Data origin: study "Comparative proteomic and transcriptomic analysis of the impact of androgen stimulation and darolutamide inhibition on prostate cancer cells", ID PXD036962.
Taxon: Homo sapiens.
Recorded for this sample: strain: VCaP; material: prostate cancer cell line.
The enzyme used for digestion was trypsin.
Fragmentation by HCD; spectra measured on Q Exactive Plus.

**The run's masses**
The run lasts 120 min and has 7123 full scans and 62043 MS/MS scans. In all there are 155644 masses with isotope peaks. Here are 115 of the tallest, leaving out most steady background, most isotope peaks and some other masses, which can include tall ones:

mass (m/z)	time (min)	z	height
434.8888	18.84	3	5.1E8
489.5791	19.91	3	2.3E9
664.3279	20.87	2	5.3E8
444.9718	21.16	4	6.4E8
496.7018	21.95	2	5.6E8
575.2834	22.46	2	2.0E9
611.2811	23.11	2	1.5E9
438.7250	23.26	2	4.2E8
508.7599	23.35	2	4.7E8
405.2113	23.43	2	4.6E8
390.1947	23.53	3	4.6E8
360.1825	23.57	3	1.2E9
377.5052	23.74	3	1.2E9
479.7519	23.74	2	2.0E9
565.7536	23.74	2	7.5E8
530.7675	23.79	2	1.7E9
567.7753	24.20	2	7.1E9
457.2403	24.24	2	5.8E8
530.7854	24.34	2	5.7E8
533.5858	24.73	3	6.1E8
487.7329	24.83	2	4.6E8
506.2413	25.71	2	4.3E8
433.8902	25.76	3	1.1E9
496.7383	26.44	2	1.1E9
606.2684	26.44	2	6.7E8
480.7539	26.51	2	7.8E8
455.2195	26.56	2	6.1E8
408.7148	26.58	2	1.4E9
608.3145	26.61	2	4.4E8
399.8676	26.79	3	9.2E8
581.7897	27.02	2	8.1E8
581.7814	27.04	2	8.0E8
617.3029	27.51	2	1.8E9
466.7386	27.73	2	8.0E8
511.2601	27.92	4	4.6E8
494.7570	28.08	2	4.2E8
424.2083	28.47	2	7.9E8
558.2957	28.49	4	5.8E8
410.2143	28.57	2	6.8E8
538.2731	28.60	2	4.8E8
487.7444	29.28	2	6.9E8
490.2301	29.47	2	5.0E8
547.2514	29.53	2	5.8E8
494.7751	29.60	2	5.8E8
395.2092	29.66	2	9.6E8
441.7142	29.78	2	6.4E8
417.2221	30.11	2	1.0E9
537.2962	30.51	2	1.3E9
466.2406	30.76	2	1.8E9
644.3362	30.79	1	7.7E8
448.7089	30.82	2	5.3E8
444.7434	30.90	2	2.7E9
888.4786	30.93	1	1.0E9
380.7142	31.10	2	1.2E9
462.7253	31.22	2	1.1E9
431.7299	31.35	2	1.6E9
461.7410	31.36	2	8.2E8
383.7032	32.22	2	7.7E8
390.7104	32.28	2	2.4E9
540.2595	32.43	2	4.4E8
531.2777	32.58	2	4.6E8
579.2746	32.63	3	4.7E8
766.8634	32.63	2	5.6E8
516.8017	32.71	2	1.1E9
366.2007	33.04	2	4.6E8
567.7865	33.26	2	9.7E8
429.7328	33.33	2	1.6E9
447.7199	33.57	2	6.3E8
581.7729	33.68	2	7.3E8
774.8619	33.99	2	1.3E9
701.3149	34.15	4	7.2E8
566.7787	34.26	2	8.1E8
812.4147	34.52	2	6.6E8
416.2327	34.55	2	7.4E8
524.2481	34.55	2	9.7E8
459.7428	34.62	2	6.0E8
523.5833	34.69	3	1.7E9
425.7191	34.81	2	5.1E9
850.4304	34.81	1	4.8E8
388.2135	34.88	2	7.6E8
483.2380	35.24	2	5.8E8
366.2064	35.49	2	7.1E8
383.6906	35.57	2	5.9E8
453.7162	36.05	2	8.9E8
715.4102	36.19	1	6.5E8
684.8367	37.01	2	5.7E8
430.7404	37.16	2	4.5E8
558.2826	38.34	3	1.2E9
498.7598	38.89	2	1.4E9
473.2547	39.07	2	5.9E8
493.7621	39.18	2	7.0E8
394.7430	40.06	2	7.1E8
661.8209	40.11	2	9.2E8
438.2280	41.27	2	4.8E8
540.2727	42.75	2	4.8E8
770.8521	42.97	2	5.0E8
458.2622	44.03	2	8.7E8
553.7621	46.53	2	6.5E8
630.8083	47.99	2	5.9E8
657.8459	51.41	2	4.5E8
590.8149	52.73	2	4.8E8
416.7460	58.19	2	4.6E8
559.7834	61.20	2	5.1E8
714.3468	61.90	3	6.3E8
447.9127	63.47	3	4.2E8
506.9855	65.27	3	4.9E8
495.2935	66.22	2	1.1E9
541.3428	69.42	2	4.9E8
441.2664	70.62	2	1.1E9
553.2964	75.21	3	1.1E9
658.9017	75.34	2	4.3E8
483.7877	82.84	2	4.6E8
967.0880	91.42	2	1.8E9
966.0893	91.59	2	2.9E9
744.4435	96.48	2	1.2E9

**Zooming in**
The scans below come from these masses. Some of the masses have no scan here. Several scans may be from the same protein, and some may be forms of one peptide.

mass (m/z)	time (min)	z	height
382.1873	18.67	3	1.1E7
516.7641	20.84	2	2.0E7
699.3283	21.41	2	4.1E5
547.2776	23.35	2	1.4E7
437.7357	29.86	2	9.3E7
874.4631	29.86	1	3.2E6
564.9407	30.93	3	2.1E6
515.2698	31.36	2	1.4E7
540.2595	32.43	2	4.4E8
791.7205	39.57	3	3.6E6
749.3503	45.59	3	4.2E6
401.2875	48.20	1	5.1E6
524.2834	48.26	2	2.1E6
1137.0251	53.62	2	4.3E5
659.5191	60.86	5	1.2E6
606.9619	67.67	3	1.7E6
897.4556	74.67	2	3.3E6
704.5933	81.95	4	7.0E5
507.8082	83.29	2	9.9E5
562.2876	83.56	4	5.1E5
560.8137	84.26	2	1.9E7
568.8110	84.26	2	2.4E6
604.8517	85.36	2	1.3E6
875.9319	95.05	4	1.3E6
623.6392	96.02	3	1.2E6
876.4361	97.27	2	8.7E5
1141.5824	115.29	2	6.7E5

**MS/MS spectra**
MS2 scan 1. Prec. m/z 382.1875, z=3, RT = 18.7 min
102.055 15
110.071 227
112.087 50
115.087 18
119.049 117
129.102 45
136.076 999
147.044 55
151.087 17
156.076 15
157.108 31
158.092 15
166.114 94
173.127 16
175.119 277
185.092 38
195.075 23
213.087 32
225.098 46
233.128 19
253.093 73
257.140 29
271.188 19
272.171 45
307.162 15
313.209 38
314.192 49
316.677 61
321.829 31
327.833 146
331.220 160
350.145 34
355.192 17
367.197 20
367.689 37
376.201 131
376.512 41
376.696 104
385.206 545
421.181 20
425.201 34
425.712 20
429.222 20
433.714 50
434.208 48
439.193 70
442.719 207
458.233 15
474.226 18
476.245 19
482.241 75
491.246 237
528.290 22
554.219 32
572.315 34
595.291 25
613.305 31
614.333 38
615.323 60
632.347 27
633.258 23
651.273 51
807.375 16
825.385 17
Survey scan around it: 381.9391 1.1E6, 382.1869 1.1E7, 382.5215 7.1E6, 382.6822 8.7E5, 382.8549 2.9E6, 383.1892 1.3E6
Assigned peaks:
y1 +R: 175.119
y2 +R: 331.220
y2^2: 166.114
y5 +SVD: 632.347
y5^2: 316.677
y6^2 +H: 385.206
y6^3: 257.140
y7^2 +D: 442.719
y8^2 +P: 491.246
y8^3: 327.833
y1-H2O: 157.108
y1-NH3: 158.092
y2-H2O: 313.209
y2-NH3: 314.192
y3-NH3: 429.222
y4-NH3: 528.290
y5-H2O: 614.333
y5-NH3: 615.323
y6-H2O^2: 376.201
y6-NH3^2: 376.696
y7-H2O^2: 433.714
y7-NH3^2: 434.208
y8-H2O^2: 482.241
a2: 233.128
precursor-NH3^3: 376.512
internal PD-CO: 185.092
internal PD: 213.087
internal HS: 225.098
internal DH: 253.093
internal PDH: 350.145
internal DHSV: 439.193
internal SVDR: 458.233
internal PDHSVD: 651.273
imm. H: 110.071
imm. R-NH3: 112.087
imm. Y: 136.076
Candidate sequences:
- YPDHSVDRR: 0.99
From: Scaffold attachment factor B1 (SAFB, Q15424)

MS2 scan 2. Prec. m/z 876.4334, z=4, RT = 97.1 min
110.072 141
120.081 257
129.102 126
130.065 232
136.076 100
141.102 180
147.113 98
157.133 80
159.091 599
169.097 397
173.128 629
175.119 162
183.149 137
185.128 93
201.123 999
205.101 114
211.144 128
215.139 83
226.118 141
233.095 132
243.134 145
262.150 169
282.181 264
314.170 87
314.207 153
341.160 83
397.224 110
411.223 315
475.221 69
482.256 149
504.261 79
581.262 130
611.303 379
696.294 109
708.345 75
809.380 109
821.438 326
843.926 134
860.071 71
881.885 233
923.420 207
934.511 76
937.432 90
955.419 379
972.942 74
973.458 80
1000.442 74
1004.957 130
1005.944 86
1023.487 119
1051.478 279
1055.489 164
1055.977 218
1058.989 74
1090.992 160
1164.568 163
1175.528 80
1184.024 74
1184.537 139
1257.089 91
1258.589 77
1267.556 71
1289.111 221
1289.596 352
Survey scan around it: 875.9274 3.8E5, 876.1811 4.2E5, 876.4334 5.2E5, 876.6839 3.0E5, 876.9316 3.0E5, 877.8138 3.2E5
Assigned peaks:
y1 +R: 175.119
y8: 1000.442
y15^2: 881.885
y16^2 +F: 955.419
y17^2 +V: 1004.957
y18^2 +T: 1055.489
y19^2 +A: 1090.992
y20^2 +W: 1184.024
y22^2 +PL: 1289.111
b2 +SL: 201.123
b3 +L: 314.207
y16-CH4SO^2: 923.420
y20-NH3^2: 1175.528
a2: 173.128
internal LPA: 282.181
internal ALE: 314.170
internal PLW: 397.224
internal PALE: 411.223
internal PALEAE: 611.303
imm. H: 110.072
imm. F: 120.081
imm. Y: 136.076
imm. W: 159.091
Candidate sequences:
- SLLPALEAEPLWATVFGSQSHHEVTM[Oxidation]SYPMR selected as M+2: 0.55
- SLLPALEAEPLWATVFGSQSHHEVTMSYPM[Oxidation]R selected as M+2: 0.30
From: N-sulphoglucosamine sulphohydrolase (SGSH, P51688)

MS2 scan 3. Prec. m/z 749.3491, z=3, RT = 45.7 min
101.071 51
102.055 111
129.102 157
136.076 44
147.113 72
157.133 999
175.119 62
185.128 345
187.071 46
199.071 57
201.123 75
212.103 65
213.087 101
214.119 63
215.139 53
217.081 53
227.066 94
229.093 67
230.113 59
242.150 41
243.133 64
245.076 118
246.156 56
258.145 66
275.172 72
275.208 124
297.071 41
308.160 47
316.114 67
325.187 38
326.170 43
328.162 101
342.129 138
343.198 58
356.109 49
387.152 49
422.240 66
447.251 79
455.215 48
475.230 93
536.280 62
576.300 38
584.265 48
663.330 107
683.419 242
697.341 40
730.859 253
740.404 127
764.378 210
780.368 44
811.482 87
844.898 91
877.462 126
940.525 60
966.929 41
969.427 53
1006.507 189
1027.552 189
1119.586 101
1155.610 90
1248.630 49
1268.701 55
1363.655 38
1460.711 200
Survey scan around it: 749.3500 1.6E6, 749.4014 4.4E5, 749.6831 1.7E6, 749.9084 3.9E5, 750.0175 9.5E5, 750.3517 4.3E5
Assigned peaks:
y1 +K: 147.113
y2 +K: 275.208
y4 +GN[Deamidated]: 447.251
y5 +E: 576.300
y6 +S: 663.330
y7 +T: 764.378
y8 +I: 877.462
y9 +E: 1006.507
y10 +I: 1119.586
y11 +E: 1248.630
y12 +D: 1363.655
y13 +P: 1460.711
y13^2: 730.859
y16^2 +GGN: 844.898
y18^2 +DE: 966.929
b2 +AI: 185.128
y1-H2O: 129.102
a2: 157.133
internal EG: 187.071
internal SE-H2O: 199.071
internal NP: 212.103
internal PD: 213.087
internal IT: 215.139
internal SE: 217.081
internal ED-H2O: 227.066
internal GGN: 229.093
internal IE: 243.133
internal ED: 245.076
internal PDE: 342.129
internal PDEI: 455.215
internal PDEIEI: 697.341
imm. E: 102.055
Candidate sequences:
- AIEDEGGNPDEIEITSEGN[Deamidated]KK: 0.98
From: Scaffold attachment factor B1 (SAFB, Q15424)

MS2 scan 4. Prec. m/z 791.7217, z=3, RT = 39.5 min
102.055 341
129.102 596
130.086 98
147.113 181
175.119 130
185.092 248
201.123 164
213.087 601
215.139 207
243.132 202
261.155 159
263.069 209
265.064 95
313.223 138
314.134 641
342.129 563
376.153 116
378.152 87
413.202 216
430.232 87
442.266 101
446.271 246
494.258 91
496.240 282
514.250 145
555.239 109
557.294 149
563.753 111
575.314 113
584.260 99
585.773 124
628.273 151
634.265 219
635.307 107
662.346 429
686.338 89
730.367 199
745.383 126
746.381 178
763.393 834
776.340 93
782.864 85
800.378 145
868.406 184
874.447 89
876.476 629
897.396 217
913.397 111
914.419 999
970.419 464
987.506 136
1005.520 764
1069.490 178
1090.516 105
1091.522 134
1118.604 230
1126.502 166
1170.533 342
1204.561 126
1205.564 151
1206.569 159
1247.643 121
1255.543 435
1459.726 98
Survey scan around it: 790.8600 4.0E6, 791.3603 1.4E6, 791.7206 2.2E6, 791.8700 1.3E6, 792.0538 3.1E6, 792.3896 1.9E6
Assigned peaks:
y1 +K: 147.113
y4 +GNK: 446.271
y5 +E: 575.314
y6 +S: 662.346
y7 +T: 763.393
y8 +I: 876.476
y9 +E: 1005.520
y10 +I: 1118.604
y11 +E: 1247.643
y13 +PD: 1459.726
y13^2: 730.367
b3 +KAI: 313.223
b4 +E: 442.266
b5 +D: 557.294
b6 +E: 686.338
b8 +GG: 800.378
b9 +N: 914.419
b11 +PD: 1126.502
b11^2: 563.753
b12 +E: 1255.543
b12^2: 628.273
y1-H2O: 129.102
y1-NH3: 130.086
y7-H2O: 745.383
y8-NH3^2: 430.232
y9-H2O: 987.506
y9-H2O^2: 494.258
b9-NH3: 897.396
b11-NH3^2: 555.239
internal PD-CO: 185.092
internal PD: 213.087
internal IT: 215.139
internal IE: 243.132
internal PDE: 342.129
internal PDEIE: 584.260
imm. E: 102.055
Candidate sequences:
- KAIEDEGGNPDEIEITSEGNKK: 0.99
From: Scaffold attachment factor B1 (SAFB, Q15424)

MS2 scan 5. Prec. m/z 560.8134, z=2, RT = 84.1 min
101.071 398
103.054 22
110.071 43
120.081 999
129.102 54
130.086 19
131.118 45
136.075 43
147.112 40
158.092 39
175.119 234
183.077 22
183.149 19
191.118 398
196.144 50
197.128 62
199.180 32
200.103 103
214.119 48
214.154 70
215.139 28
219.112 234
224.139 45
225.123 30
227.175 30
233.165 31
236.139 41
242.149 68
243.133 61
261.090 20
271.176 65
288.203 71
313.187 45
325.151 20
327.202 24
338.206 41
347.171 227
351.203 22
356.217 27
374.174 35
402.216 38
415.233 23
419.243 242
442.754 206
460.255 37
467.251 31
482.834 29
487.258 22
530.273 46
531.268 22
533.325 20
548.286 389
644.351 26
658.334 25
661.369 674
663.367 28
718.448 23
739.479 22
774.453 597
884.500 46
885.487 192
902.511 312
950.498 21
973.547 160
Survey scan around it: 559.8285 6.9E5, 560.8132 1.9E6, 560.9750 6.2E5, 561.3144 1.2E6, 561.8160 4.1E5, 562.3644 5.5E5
Assigned peaks:
y1 +R: 175.119
y2 +L: 288.203
y3 +M: 419.243
y4 +E: 548.286
y5 +L: 661.369
y6 +L: 774.453
y7 +Q: 902.511
y8 +A: 973.547
b2 +FA: 219.112
b3 +Q: 347.171
b4 +L: 460.255
y1-NH3: 158.092
y2-NH3: 271.176
y3-NH3: 402.216
y4-H2O: 530.273
y7-H2O: 884.500
y7-NH3: 885.487
y7-H2O^2: 442.754
a2: 191.118
internal LL-CO: 199.180
internal AQ: 200.103
internal QL-CO: 214.154
internal LE-CO: 215.139
internal LE-H2O: 225.123
internal LL: 227.175
internal QL: 242.149
internal LE: 243.133
internal EM: 261.090
internal AQL: 313.187
internal LLE-H2O: 338.206
internal LLE: 356.217
internal LEM: 374.174
internal LLEM: 487.258
imm. Q: 101.071
imm. F: 120.081
Candidate sequences:
- FAQLLEMLR: 0.99
From: N-sulphoglucosamine sulphohydrolase (SGSH, P51688)

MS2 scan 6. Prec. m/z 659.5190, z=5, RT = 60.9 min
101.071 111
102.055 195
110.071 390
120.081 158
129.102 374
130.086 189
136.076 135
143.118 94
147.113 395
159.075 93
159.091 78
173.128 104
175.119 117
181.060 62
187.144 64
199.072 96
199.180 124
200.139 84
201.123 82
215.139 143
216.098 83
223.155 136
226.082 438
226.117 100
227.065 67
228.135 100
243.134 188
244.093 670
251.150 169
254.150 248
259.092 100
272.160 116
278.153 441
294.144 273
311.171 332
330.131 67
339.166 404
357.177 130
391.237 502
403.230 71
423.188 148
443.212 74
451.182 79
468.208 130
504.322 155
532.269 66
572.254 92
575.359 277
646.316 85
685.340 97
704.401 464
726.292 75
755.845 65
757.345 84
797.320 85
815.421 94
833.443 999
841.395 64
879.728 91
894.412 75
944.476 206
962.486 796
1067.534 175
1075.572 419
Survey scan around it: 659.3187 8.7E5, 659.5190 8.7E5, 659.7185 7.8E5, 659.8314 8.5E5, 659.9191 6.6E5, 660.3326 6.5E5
Assigned peaks:
y1 +K: 147.113
y6: 757.345
y7 +H: 894.412
y12^2: 755.845
y22^3: 879.728
b2 +AS: 159.075
b3 +L: 272.160
y1-H2O: 129.102
y1-NH3: 130.086
b3-H2O: 254.150
imm. Q: 101.071
imm. H: 110.071
imm. F: 120.081
imm. Y: 136.076
Candidate sequences:
- ASLLTGLPQHQN[Deamidated]GMYGLHQDVHHFNSFDK selected as M+1: 0.75
- something unlisted: 0.25
From: N-sulphoglucosamine sulphohydrolase (SGSH, P51688), if the peptide is right

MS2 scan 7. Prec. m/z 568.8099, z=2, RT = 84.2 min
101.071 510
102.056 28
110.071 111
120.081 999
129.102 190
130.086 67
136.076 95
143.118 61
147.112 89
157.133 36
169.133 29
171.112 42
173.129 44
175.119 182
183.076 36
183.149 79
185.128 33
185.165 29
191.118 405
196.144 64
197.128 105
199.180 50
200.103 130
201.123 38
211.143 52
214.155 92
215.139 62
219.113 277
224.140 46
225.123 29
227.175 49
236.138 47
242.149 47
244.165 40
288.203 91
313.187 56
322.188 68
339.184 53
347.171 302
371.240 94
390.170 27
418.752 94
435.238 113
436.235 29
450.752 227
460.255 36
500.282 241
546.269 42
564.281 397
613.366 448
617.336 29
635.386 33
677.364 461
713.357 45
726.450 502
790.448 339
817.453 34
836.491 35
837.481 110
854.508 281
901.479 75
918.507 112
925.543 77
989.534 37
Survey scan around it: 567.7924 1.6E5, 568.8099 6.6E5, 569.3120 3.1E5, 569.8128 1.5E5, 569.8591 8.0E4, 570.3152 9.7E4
Compared with scan 5, this peptide measures about 15.99 Da heavier. The peaks in common include scan 5's b2, b3, b4, y1 and y2. Moved by the same mass: scan 5's y3 to 435.238, y4 to 564.281, y5 to 677.364, y6 to 790.448, y7 to 918.507.
Assigned peaks:
y1 +R: 175.119
y2 +L: 288.203
y3 +M[Oxidation]: 435.238
y4 +E: 564.281
y5 +L: 677.364
y5^2: 339.184
y6 +L: 790.448
y7 +Q: 918.507
b2 +FA: 219.113
b3 +Q: 347.171
b4 +L: 460.255
y3-CH4SO: 371.240
y4-CH4SO: 500.282
y4-H2O: 546.269
y5-CH4SO: 613.366
y6-CH4SO: 726.450
y7-CH4SO: 854.508
y7-NH3: 901.479
y7-H2O^2: 450.752
y8-CH4SO: 925.543
a2: 191.118
internal LL-CO: 199.180
internal AQ: 200.103
internal QL-CO: 214.155
internal LL: 227.175
internal QL: 242.149
internal AQL: 313.187
internal LEM[Oxidation]: 390.170
imm. Q: 101.071
imm. E: 102.056
imm. F: 120.081
Candidate sequences:
- FAQLLEM[Oxidation]LR: 0.99
From: N-sulphoglucosamine sulphohydrolase (SGSH, P51688)

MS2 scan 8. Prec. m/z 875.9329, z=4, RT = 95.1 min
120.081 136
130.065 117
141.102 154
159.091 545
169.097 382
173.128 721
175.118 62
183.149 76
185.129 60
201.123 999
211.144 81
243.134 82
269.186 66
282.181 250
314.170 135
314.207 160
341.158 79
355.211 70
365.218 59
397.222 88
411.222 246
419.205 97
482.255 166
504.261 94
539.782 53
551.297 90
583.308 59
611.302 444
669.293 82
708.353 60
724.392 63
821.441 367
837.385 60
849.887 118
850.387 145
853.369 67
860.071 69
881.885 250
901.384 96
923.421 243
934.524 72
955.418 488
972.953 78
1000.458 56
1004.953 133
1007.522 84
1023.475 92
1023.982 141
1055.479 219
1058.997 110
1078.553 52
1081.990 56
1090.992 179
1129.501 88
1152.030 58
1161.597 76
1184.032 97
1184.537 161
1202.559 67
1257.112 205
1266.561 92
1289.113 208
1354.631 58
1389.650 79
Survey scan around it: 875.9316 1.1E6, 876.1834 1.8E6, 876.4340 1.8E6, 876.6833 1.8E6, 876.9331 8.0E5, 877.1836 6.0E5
Assigned peaks:
y1 +R: 175.118
y3 +PM[Oxidation]: 419.205
y5 +SY: 669.293
y7 +TM: 901.384
y8 +V: 1000.458
y9 +E: 1129.501
y10 +H: 1266.561
y14^2: 853.369
y15^2 +G: 881.885
y16^2 +F: 955.418
y17^2 +V: 1004.953
y18^2 +T: 1055.479
y19^2 +A: 1090.992
y20^2 +W: 1184.032
y22^2 +PL: 1289.113
b2 +SL: 201.123
b3 +L: 314.207
y3-CH4SO: 355.211
y7-CH4SO: 837.385
y10-CH4SO: 1202.559
y15-CH4SO^2: 849.887
y16-CH4SO^2: 923.421
y17-CH4SO^2: 972.953
y18-CH4SO^2: 1023.475
y19-CH4SO^2: 1058.997
y19-H2O^2: 1081.990
y20-CH4SO^2: 1152.030
a2: 173.128
internal PA-CO: 141.102
internal PA: 169.097
internal LP-CO: 183.149
internal AL: 185.129
internal LP: 211.144
internal LE: 243.134
internal LPA: 282.181
internal ALE: 314.170
internal PLW: 397.222
internal PALE: 411.222
internal PALEAE: 611.302
imm. F: 120.081
imm. W: 159.091
y15-CH4SO^2 isotope: 850.387
y18-CH4SO^2 isotope: 1023.982
y20^2 isotope: 1184.537
Candidate sequences:
- SLLPALEAEPLWATVFGSQSHHEVTMSYPM[Oxidation]R: 0.98
From: N-sulphoglucosamine sulphohydrolase (SGSH, P51688)

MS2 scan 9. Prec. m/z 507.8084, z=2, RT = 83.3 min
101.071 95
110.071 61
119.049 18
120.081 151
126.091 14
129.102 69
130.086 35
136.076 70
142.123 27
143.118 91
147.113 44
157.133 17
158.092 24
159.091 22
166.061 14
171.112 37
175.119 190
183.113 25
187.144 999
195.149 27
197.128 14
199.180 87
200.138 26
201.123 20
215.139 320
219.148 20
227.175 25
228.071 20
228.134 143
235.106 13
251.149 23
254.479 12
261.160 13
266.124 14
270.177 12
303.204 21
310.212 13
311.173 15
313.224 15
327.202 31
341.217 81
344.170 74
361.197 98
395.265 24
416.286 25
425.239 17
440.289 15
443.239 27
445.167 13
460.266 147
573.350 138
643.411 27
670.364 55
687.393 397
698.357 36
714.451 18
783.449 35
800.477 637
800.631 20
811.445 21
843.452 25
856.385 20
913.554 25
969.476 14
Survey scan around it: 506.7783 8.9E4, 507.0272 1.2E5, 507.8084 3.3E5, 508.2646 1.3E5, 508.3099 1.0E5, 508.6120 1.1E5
Assigned peaks:
y1 +R: 175.119
y2 +W: 361.197
y3 +V: 460.266
y4 +L: 573.350
y5 +N: 687.393
y6 +L: 800.477
y7 +L: 913.554
b2 +TL: 215.139
y1-NH3: 158.092
y2-NH3: 344.170
y3-NH3: 443.239
y5-NH3: 670.364
y6-NH3: 783.449
b2-H2O: 197.128
b3-H2O: 310.212
b4-NH3: 425.239
a2: 187.144
internal LL-CO: 199.180
internal LN-CO: 200.138
internal LL: 227.175
internal LN: 228.134
internal NLV: 327.202
internal LLN: 341.217
internal LNLV: 440.289
imm. W: 159.091
Candidate sequences:
- TLLNLVWR: 0.99
From: Ubiquitin-protein ligase E3C (UBE3C, Q15386)

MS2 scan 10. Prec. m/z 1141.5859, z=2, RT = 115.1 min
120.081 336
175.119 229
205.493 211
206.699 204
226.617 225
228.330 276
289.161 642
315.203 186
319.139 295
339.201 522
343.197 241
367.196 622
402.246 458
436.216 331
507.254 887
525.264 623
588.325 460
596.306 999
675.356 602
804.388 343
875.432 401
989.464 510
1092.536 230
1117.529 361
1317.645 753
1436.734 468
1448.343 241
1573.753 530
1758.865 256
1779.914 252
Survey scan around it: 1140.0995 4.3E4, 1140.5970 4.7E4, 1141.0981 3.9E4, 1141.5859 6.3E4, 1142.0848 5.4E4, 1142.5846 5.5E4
Assigned peaks:
y1 +R: 175.119
y2 +N: 289.161
y3 +I: 402.246
y4 +W: 588.325
y5 +S: 675.356
y6 +E: 804.388
y7 +A: 875.432
y8 +N: 989.464
y9 +Q: 1117.529
y11 +SL: 1317.645
y13 +QQ: 1573.753
b4: 367.196
b6 +SA: 525.264
b7 +A: 596.306
b5-H2O: 436.216
b6-H2O: 507.254
a4: 339.201
internal AALS: 343.197
Candidate sequences:
- [Gln->pyro-Glu]-QAALSAALQQSLQNAESWINR: 0.99
From: Disco-interacting protein 2 homolog B (DIP2B, Q9P265)

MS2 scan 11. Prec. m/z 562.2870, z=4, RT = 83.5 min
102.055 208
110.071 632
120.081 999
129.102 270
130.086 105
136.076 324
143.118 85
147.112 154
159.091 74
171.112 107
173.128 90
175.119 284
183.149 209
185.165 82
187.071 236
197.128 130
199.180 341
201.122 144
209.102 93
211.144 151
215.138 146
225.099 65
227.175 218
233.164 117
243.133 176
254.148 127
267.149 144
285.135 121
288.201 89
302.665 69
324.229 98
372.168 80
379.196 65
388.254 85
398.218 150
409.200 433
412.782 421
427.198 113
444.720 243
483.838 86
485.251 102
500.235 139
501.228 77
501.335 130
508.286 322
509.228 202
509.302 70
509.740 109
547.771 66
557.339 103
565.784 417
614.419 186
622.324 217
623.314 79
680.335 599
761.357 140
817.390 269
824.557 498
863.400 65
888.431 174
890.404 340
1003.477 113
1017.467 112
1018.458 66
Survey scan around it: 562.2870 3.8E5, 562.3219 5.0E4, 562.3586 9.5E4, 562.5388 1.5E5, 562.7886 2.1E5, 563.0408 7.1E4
Assigned peaks:
y1 +R: 175.119
y2 +L: 288.201
y4 +YG: 508.286
y5 +D: 623.314
y6 +G: 680.335
y7 +H: 817.390
y7^2: 409.200
y8 +A: 888.431
y8^2: 444.720
y9 +E: 1017.467
y10^2 +L: 565.784
y11^2 +L: 622.324
b3 +LFH: 398.218
b4 +S: 485.251
b4^2: 243.133
b6 +FE: 761.357
b7 +E: 890.404
b8 +L: 1003.477
y9-H2O^2: 500.235
a2: 233.164
internal GL-CO: 143.118
internal GL: 171.112
internal LL-CO: 199.180
internal AH: 209.102
internal HS: 225.099
internal LL: 227.175
internal FH: 285.135
internal FHS: 372.168
imm. E: 102.055
imm. H: 110.071
imm. F: 120.081
imm. Y: 136.076
Candidate sequences:
- LFHSFEELLLEAHGDYGLR: 0.99
From: RWD domain-containing protein 2A (RWDD2A, Q9UIY3)

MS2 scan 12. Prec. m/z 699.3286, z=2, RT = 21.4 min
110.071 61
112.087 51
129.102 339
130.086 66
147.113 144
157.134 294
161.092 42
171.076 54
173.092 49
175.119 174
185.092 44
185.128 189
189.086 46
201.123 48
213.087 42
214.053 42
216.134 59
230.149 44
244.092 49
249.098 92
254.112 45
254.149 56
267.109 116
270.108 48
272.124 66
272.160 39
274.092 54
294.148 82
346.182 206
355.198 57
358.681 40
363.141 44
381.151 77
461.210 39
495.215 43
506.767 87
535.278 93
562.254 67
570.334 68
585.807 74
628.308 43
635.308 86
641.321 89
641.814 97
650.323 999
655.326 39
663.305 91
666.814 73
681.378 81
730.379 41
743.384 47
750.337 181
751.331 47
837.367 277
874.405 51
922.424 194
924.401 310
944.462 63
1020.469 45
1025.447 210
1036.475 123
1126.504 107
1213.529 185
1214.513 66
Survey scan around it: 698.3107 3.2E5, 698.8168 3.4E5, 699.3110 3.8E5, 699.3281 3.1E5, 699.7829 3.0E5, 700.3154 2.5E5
Assigned peaks:
y1 +R: 175.119
y3 +GN: 346.182
y4 +N[Deamidated]: 461.210
y5 +T: 562.254
y6 +T: 663.305
y7 +S: 750.337
y8 +S: 837.367
y9 +S: 924.401
y10 +T: 1025.447
y11 +T: 1126.504
y12 +S: 1213.529
b2 +AL: 185.128
b3 +S: 272.160
b3-H2O: 254.149
b4-H2O: 355.198
a2: 157.134
imm. R-NH3: 112.087
Candidate sequences:
- ALSTTSSSTTN[Deamidated]GNR: 0.98
From: Cerebral cavernous malformations 2 protein (CCM2, Q9BSQ5)

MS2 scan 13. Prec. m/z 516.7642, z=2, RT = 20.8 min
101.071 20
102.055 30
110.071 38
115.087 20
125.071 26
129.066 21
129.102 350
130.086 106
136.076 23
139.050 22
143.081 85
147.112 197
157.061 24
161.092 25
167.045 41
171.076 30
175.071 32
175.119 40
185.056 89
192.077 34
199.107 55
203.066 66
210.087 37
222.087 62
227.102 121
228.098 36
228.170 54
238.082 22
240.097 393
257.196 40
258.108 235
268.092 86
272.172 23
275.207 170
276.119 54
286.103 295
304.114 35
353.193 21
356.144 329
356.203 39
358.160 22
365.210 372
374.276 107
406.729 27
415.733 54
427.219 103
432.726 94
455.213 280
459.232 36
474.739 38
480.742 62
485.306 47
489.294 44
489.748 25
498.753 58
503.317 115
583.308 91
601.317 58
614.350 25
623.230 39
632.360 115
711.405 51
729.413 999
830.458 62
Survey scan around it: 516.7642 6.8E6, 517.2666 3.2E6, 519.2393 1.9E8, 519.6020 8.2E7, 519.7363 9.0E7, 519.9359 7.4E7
Assigned peaks:
y1 +K: 147.112
y2 +K: 275.207
y3 +V: 374.276
y4 +E: 503.317
y5 +E: 632.360
y6 +P: 729.413
y6^2: 365.210
y7 +T: 830.458
y7^2: 415.733
b2 +[Formyl]-SS: 203.066
b3 +T: 304.114
y1-H2O: 129.102
y1-NH3: 130.086
y2-H2O: 257.196
y4-H2O: 485.306
y5-H2O: 614.350
y6-H2O: 711.405
y6-H2O^2: 356.203
y7-H2O^2: 406.729
b2-H2O: 185.056
b3-H2O: 286.103
a2: 175.071
a3: 276.119
internal TP: 199.107
internal PE: 227.102
internal VK: 228.170
internal PEE: 356.144
internal EEV: 358.160
internal PEEV: 455.213
internal PEEVK: 583.308
imm. E: 102.055
Candidate sequences:
- [Formyl]-SSTPEEVKK: 0.90
From: Cofilin-1 (CFL1, P23528)

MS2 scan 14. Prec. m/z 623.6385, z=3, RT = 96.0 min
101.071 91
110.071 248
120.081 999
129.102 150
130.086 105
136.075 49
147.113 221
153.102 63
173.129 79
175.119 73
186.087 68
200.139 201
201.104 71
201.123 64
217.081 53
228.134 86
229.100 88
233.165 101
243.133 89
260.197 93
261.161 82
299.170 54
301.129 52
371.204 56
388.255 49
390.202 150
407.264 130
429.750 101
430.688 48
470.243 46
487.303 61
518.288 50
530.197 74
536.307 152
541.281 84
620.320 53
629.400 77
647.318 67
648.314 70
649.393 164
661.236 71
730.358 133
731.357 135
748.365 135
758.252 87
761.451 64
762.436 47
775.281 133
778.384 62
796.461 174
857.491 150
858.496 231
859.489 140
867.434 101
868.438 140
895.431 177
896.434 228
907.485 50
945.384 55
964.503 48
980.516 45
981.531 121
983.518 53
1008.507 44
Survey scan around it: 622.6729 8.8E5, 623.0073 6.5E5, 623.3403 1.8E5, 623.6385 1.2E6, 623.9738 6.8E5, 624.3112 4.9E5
Assigned peaks:
y1 +K: 147.113
y2 +L: 260.197
y3 +F: 407.264
y4 +E: 536.307
y5 +L: 649.393
y6 +F: 796.461
y8 +GQ: 981.531
b4: 530.197
b5 +M: 661.236
b6 +N: 775.281
b8 +LG: 945.384
y1-H2O: 129.102
y1-NH3: 130.086
y4-H2O: 518.288
y7-NH3: 907.485
y8-NH3: 964.503
b6-NH3: 758.252
internal GQ: 186.087
internal NL-CO: 200.139
internal NL: 228.134
internal FL-CO: 233.165
internal LE: 243.133
internal FL: 261.161
internal LGQ: 299.170
internal YH: 301.129
internal FLE: 390.202
imm. Q: 101.071
imm. H: 110.071
imm. F: 120.081
imm. Y: 136.075
Candidate sequences:
- NDYHMNLGQFLEFLK: 0.99
From: RWD domain-containing protein 2A (RWDD2A, Q9UIY3)
Probably co-isolated: RVDFETFLPMLQAVAK/3 at m/z 622.34, with b3 371.204, y4 388.255, y6 629.400, b5 647.318, b6 748.365, y8 857.491, b7 895.431, b8 1008.507

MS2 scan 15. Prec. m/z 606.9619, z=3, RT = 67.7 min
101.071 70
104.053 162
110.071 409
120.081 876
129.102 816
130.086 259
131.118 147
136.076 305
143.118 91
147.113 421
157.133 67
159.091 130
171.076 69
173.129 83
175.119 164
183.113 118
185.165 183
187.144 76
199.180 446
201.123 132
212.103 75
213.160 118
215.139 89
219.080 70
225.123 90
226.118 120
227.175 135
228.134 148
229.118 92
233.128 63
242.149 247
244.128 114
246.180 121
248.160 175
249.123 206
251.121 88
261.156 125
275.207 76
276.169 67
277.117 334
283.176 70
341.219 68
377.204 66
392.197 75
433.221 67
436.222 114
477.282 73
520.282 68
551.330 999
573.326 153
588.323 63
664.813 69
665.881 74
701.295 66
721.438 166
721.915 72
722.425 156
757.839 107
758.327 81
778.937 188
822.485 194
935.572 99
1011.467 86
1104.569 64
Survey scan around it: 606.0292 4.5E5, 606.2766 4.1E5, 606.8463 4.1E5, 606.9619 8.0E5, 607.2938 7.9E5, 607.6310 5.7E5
Assigned peaks:
y1 +K: 147.113
y2 +N: 261.156
y3 +M: 392.197
y9: 1011.467
b2 +KD: 244.128
b8^2: 433.221
b12^2: 664.813
y1-H2O: 129.102
y1-NH3: 130.086
b2-H2O: 226.118
internal AGL: 242.149
imm. M: 104.053
imm. H: 110.071
imm. F: 120.081
imm. W: 159.091
Candidate sequences:
- KDAGLWHGMFANVMNK: 0.90
From: Disco-interacting protein 2 homolog B (DIP2B, Q9P265)

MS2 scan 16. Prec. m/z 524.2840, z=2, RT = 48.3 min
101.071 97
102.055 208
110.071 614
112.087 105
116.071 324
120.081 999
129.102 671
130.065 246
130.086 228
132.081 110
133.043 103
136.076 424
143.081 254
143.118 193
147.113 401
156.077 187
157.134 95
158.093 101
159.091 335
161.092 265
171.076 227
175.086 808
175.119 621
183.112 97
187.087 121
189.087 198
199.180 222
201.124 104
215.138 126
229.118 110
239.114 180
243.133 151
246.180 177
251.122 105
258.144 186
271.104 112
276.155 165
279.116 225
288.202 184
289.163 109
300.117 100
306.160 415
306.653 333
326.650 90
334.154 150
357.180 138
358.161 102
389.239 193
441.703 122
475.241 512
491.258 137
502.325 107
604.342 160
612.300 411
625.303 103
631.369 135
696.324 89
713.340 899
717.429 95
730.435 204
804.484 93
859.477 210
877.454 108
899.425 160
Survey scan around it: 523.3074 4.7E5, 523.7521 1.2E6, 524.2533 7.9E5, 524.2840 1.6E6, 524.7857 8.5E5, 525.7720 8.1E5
Assigned peaks:
y1 +K: 147.113
y2 +E: 276.155
y3 +L: 389.239
y4 +I: 502.325
y5 +E: 631.369
y6 +V: 730.435
y7 +E: 859.477
b2 +ST: 189.087
y1-H2O: 129.102
y1-NH3: 130.086
y2-H2O: 258.144
b2-H2O: 171.076
b3-H2O: 300.117
a2: 161.092
imm. E: 102.055
Candidate sequences:
- STEVEILEK: 0.99
From: PWWP domain-containing DNA repair factor 3A (PWWP3A, Q2TAK8)

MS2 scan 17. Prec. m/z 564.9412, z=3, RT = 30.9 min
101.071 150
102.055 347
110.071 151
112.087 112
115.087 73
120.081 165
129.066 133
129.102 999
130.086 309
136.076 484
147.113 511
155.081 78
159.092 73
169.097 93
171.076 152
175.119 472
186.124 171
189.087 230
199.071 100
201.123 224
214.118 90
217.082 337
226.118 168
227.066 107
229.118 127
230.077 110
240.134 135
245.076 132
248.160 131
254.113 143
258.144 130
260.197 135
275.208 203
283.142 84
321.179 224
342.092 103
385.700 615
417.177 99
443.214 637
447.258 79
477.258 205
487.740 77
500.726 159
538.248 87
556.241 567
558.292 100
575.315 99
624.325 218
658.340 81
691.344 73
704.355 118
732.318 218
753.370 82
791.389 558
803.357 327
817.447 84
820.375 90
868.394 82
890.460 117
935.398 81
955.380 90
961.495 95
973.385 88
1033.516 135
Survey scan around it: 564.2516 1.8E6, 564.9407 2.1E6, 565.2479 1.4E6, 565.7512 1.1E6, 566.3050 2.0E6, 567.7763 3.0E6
Assigned peaks:
y1 +K: 147.113
y2 +K: 275.208
y4 +GD: 447.258
y5 +Q: 575.315
y6 +E: 704.355
y7 +S: 791.389
y8 +V: 890.460
y9 +A: 961.495
b6: 732.318
b7 +A: 803.357
y1-H2O: 129.102
y1-NH3: 130.086
y5-NH3: 558.292
b2-H2O: 254.113
b3-H2O: 417.177
internal PAA: 240.134
internal AVS: 258.144
imm. Q: 101.071
imm. E: 102.055
imm. Y: 136.076
Candidate sequences:
- [Formyl]-DKYEPAAVSEQGDKK: 0.75
- something unlisted: 0.25
From: Sodium/potassium-transporting ATPase subunit alpha-1 (ATP1A1, P05023), if the peptide is right

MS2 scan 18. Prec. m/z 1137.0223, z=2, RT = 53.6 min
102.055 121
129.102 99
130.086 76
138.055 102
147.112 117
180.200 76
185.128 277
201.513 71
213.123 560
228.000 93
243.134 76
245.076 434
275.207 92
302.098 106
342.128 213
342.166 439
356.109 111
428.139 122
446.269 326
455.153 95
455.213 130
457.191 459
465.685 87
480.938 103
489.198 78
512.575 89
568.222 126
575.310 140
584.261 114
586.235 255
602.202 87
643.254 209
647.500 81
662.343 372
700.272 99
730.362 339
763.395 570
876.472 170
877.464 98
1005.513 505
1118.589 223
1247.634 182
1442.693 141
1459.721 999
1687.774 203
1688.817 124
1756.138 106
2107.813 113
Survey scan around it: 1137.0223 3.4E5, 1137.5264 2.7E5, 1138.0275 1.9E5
Against scan 4, the neutral mass is about 100.11 Da lighter. Recurring here: scan 4's y6, y7, y8, y9, y10, y11, y13 and y13^2. Shifted by that mass: that scan's b5 to 457.191 (b4 here), b6 to 586.235 (b5 here), b8 to 700.272 (b7 here).
Assigned peaks:
y1 +K: 147.112
y2 +K: 275.207
y4 +GN: 446.269
y5 +E: 575.310
y6 +S: 662.343
y7 +T: 763.395
y8 +I: 876.472
y9 +E: 1005.513
y10 +I: 1118.589
y11 +E: 1247.634
y13 +PD: 1459.721
y13^2: 730.362
b2 +[Formyl]-AI: 213.123
b3 +E: 342.166
b4 +D: 457.191
b5 +E: 586.235
b6 +G: 643.254
b7 +G: 700.272
y1-H2O: 129.102
y1-NH3: 130.086
y13-NH3: 1442.693
b5-H2O: 568.222
a2: 185.128
internal IE: 243.134
internal ED: 245.076
internal DEG: 302.098
internal PDE: 342.128
internal PDEI: 455.213
imm. E: 102.055
Candidate sequences:
- [Formyl]-AIEDEGGNPDEIEITSEGNKK: 0.90
From: Scaffold attachment factor B1 (SAFB, Q15424)

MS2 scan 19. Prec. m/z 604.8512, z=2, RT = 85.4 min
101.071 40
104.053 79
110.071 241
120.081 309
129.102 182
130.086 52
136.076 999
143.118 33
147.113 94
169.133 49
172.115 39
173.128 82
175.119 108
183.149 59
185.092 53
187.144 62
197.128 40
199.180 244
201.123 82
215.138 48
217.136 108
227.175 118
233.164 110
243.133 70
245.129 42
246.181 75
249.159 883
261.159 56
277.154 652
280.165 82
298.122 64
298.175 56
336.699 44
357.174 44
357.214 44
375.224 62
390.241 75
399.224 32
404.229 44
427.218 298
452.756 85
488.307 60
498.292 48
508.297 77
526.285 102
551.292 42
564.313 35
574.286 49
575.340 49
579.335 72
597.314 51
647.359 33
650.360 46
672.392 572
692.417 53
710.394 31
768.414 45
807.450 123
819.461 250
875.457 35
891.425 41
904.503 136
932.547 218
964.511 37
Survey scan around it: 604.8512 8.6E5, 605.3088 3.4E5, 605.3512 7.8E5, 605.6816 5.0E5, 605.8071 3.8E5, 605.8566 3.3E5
Assigned peaks:
y1 +K: 147.113
y2 +V: 246.181
y3 +E: 375.224
y4 +L: 488.307
y5 +S: 575.340
y6 +P: 672.392
y6^2: 336.699
y7 +F: 819.461
y8 +L: 932.547
b2 +YL: 277.154
b3 +L: 390.241
y1-H2O: 129.102
y1-NH3: 130.086
y3-H2O: 357.214
a2: 249.159
internal SL-CO: 173.128
internal PS: 185.092
internal LL-CO: 199.180
internal SL: 201.123
internal LE-CO: 215.138
internal LL: 227.175
internal LF-CO: 233.164
internal LE: 243.133
internal FP: 245.129
internal LF: 261.159
internal PSL-H2O: 280.165
internal PSL: 298.175
internal PSLE: 427.218
internal PSLEV: 526.285
imm. F: 120.081
imm. Y: 136.076
Candidate sequences:
- YLLFPSLEVK: 0.99
From: Protein SERAC1 (SERAC1, Q96JX3)

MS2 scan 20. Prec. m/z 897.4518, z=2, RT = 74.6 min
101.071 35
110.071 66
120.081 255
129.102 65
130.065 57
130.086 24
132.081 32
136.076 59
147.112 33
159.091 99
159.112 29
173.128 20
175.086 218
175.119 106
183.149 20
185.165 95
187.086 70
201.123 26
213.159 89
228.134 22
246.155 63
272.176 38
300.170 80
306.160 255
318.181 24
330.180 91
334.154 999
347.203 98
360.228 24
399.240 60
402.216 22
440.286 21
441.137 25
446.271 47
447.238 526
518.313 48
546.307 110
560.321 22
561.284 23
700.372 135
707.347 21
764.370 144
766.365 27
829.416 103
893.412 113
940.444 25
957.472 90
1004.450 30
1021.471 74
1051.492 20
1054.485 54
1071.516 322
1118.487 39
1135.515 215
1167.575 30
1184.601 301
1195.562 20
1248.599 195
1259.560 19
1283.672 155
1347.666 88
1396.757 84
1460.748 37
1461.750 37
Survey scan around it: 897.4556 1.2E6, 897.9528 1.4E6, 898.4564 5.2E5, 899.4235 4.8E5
Assigned peaks:
y1 +R: 175.119
y2 +A: 246.155
y3 +T: 347.203
y4 +V: 446.271
y6 +NM[Oxidation]: 707.347
y7 +G: 764.370
y8 +E: 893.412
y9 +Q: 1021.471
y10 +N: 1135.515
y11 +I: 1248.599
y12 +V: 1347.666
y13 +L: 1460.748
b2 +FW: 334.154
b3 +L: 447.238
b4 +V: 546.307
y3-NH3: 330.180
y7-CH4SO: 700.372
y8-CH4SO: 829.416
y9-CH4SO: 957.472
y9-NH3: 1004.450
y10-CH4SO: 1071.516
y10-NH3: 1118.487
y11-CH4SO: 1184.601
y12-CH4SO: 1283.672
y13-CH4SO: 1396.757
a2: 306.160
a4: 518.313
internal VT-CO: 173.128
internal LV-CO: 185.165
internal VT: 201.123
internal LV: 213.159
internal IN: 228.134
internal WL-CO: 272.176
internal WL: 300.170
internal WLV: 399.240
internal LVIN: 440.286
imm. Q: 101.071
imm. F: 120.081
imm. W: 159.091
y13 isotope: 1461.750
Candidate sequences:
- FWLVINQEGNM[Oxidation]VTAR: 0.99
From: Mitochondrial amidoxime-reducing component 1 (MTARC1, Q5VT66)

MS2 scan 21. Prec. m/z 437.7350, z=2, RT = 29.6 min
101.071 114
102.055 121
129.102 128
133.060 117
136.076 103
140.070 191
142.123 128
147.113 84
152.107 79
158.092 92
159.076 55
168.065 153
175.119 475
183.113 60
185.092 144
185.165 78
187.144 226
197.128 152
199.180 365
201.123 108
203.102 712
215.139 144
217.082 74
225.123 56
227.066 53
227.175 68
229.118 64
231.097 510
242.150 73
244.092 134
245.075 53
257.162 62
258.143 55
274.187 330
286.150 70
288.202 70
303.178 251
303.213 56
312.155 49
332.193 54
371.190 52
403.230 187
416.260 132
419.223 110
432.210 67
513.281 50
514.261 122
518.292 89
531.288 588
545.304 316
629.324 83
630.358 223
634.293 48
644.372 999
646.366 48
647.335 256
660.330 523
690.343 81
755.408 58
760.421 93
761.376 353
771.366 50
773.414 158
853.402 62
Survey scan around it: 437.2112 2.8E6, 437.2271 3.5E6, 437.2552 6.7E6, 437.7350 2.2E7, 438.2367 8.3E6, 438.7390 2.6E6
Assigned peaks:
y1 +R: 175.119
y2 +V: 274.187
y3 +E: 403.230
y4 +Q: 531.288
y5 +L: 644.372
y6 +E: 773.414
b2 +TE: 231.097
y1-NH3: 158.092
y2-NH3: 257.162
y4-H2O: 513.281
y4-NH3: 514.261
y6-H2O: 755.408
a2: 203.102
internal EV-CO: 201.123
internal EV: 229.118
internal LQ: 242.150
internal ELQ: 371.190
imm. Q: 101.071
imm. E: 102.055
Candidate sequences:
- TELQEVR: 0.99
From: Optic atrophy 3 protein (OPA3, Q9H6K4)

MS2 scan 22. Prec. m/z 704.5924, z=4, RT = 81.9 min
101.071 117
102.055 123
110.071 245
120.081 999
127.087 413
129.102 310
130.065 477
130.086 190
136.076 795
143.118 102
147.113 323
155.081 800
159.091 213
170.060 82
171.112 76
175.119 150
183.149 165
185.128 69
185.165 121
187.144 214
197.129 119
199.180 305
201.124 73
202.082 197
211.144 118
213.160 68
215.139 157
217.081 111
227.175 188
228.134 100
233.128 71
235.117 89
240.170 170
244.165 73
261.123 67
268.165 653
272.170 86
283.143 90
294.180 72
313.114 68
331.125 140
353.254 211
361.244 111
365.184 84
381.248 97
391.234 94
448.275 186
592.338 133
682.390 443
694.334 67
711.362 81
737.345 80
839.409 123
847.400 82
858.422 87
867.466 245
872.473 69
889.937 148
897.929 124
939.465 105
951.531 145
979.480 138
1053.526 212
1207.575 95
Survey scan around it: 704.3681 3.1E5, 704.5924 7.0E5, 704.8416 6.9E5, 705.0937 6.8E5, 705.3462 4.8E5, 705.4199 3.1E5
Assigned peaks:
y1 +K: 147.113
y3 +TI: 361.244
y4 +S: 448.275
y6 +PH: 682.390
y6^3: 228.134
y8 +GQ: 867.466
y14^2: 847.400
y15^2 +T: 897.929
b2 +GP: 155.081
b3 +L: 268.165
b4 +I: 381.248
b7 +NSE: 711.362
y1-H2O: 129.102
y1-NH3: 130.086
b7-NH3: 694.334
a2: 127.087
a3: 240.170
a4: 353.254
internal PL-CO: 183.149
internal TI-CO: 187.144
internal TI-H2O: 197.129
internal LI-CO: 199.180
internal NS: 202.082
internal PL: 211.144
internal TI: 215.139
internal SE: 217.081
internal LI: 227.175
internal PH: 235.117
internal NSE-H2O: 313.114
internal NSE: 331.125
imm. Q: 101.071
imm. E: 102.055
imm. H: 110.071
imm. F: 120.081
imm. Y: 136.076
imm. W: 159.091
Candidate sequences:
- GPLINSEFYTGWLDHW[Dioxidation]GQPHSTIK: 0.45
- GPLINSEFYTGW[Dioxidation]LDHWGQPHSTIK: 0.40
- something unlisted: 0.15
From: Beta-galactosidase (GLB1, P16278)

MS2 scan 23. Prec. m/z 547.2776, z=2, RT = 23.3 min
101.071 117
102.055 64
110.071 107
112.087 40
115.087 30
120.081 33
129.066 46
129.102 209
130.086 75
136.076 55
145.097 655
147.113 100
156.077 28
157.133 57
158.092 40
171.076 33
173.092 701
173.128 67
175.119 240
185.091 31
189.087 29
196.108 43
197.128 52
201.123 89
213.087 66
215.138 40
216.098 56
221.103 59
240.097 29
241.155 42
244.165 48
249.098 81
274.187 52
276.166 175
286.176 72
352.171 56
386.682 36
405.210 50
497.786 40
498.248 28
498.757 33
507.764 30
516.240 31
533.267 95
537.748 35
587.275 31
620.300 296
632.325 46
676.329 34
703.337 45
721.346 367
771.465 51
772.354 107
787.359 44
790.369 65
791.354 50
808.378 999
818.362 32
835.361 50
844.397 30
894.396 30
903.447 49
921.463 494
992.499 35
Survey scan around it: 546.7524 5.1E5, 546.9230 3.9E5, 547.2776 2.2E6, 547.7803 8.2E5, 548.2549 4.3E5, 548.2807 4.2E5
Assigned peaks:
y1 +R: 175.119
y2 +T: 276.166
y3 +E: 405.210
y4 +Q: 533.267
y5 +S: 620.300
y6 +T: 721.346
y7 +S: 808.378
y8 +L: 921.463
y9 +A: 992.499
b2 +TA: 173.092
b3 +L: 286.176
y1-NH3: 158.092
y4-NH3: 516.240
y6-H2O: 703.337
y6-H2O^2: 352.171
y7-H2O: 790.369
y7-NH3: 791.354
y8-H2O: 903.447
a2: 145.097
internal ST-H2O: 171.076
internal LS-CO: 173.128
internal ST: 189.087
internal LS: 201.123
internal SQ: 216.098
imm. Q: 101.071
imm. E: 102.055
imm. R-NH3: 112.087
Candidate sequences:
- TALSTSQETR: 0.99
From: Single-minded homolog 2 (SIM2, Q14190)

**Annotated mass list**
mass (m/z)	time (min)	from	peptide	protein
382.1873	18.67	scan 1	YPDHSVDRR	SAFB
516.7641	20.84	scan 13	[Formyl]-SSTPEEVKK	CFL1
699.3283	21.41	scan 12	ALSTTSSSTTN[Deamidated]GNR	CCM2
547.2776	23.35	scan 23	TALSTSQETR	SIM2
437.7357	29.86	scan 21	TELQEVR	OPA3
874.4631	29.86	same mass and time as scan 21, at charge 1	TELQEVR	OPA3
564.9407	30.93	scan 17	[Formyl]-DKYEPAAVSEQGDKK (uncertain)	ATP1A1, if the peptide is right
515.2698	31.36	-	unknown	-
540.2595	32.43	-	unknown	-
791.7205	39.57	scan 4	KAIEDEGGNPDEIEITSEGNKK	SAFB
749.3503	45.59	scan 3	AIEDEGGNPDEIEITSEGN[Deamidated]KK	SAFB
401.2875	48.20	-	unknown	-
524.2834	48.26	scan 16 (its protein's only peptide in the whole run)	STEVEILEK	PWWP3A (rests on one peptide)
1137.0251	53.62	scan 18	[Formyl]-AIEDEGGNPDEIEITSEGNKK	SAFB
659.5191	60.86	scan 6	ASLLTGLPQHQN[Deamidated]GMYGLHQDVHHFNSFDK selected as M+1 (uncertain)	SGSH, if the peptide is right
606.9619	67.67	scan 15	KDAGLWHGMFANVMNK	DIP2B
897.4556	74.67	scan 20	FWLVINQEGNM[Oxidation]VTAR	MTARC1
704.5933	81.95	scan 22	GPLINSEFYTGWLDHW[Dioxidation]GQPHSTIK (site uncertain)	GLB1
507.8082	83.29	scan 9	TLLNLVWR	UBE3C
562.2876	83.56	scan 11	LFHSFEELLLEAHGDYGLR	RWDD2A
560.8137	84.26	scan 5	FAQLLEMLR	SGSH
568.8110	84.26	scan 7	FAQLLEM[Oxidation]LR	SGSH
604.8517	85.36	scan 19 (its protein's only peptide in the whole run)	YLLFPSLEVK	SERAC1 (rests on one peptide)
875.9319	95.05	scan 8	SLLPALEAEPLWATVFGSQSHHEVTMSYPM[Oxidation]R	SGSH
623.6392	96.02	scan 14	NDYHMNLGQFLEFLK	RWDD2A
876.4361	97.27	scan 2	SLLPALEAEPLWATVFGSQSHHEVTM[Oxidation]SYPMR selected as M+2 (site uncertain)	SGSH
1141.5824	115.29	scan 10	[Gln->pyro-Glu]-QAALSAALQQSLQNAESWINR	DIP2B

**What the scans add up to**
- Scans 1, 3, 4 and 18: 3 peptides of Scaffold attachment factor B1 (SAFB, Q15424). These scans cover residues 63-84 and 757-765 of its 915 residues.
- Scans 2, 5, 7 and 8: 2 peptides of N-sulphoglucosamine sulphohydrolase (SGSH, P51688). These scans cover residues 347-377 and 457-465 of its 502 residues. Scan 6 may belong here too.
- Scans 10 and 15: 2 peptides of Disco-interacting protein 2 homolog B (DIP2B, Q9P265). These scans cover residues 157-177 and 563-578 of its 1576 residues.
- Scans 11 and 14: 2 peptides of RWD domain-containing protein 2A (RWDD2A, Q9UIY3). These scans cover residues 238-271 of its 292 residues.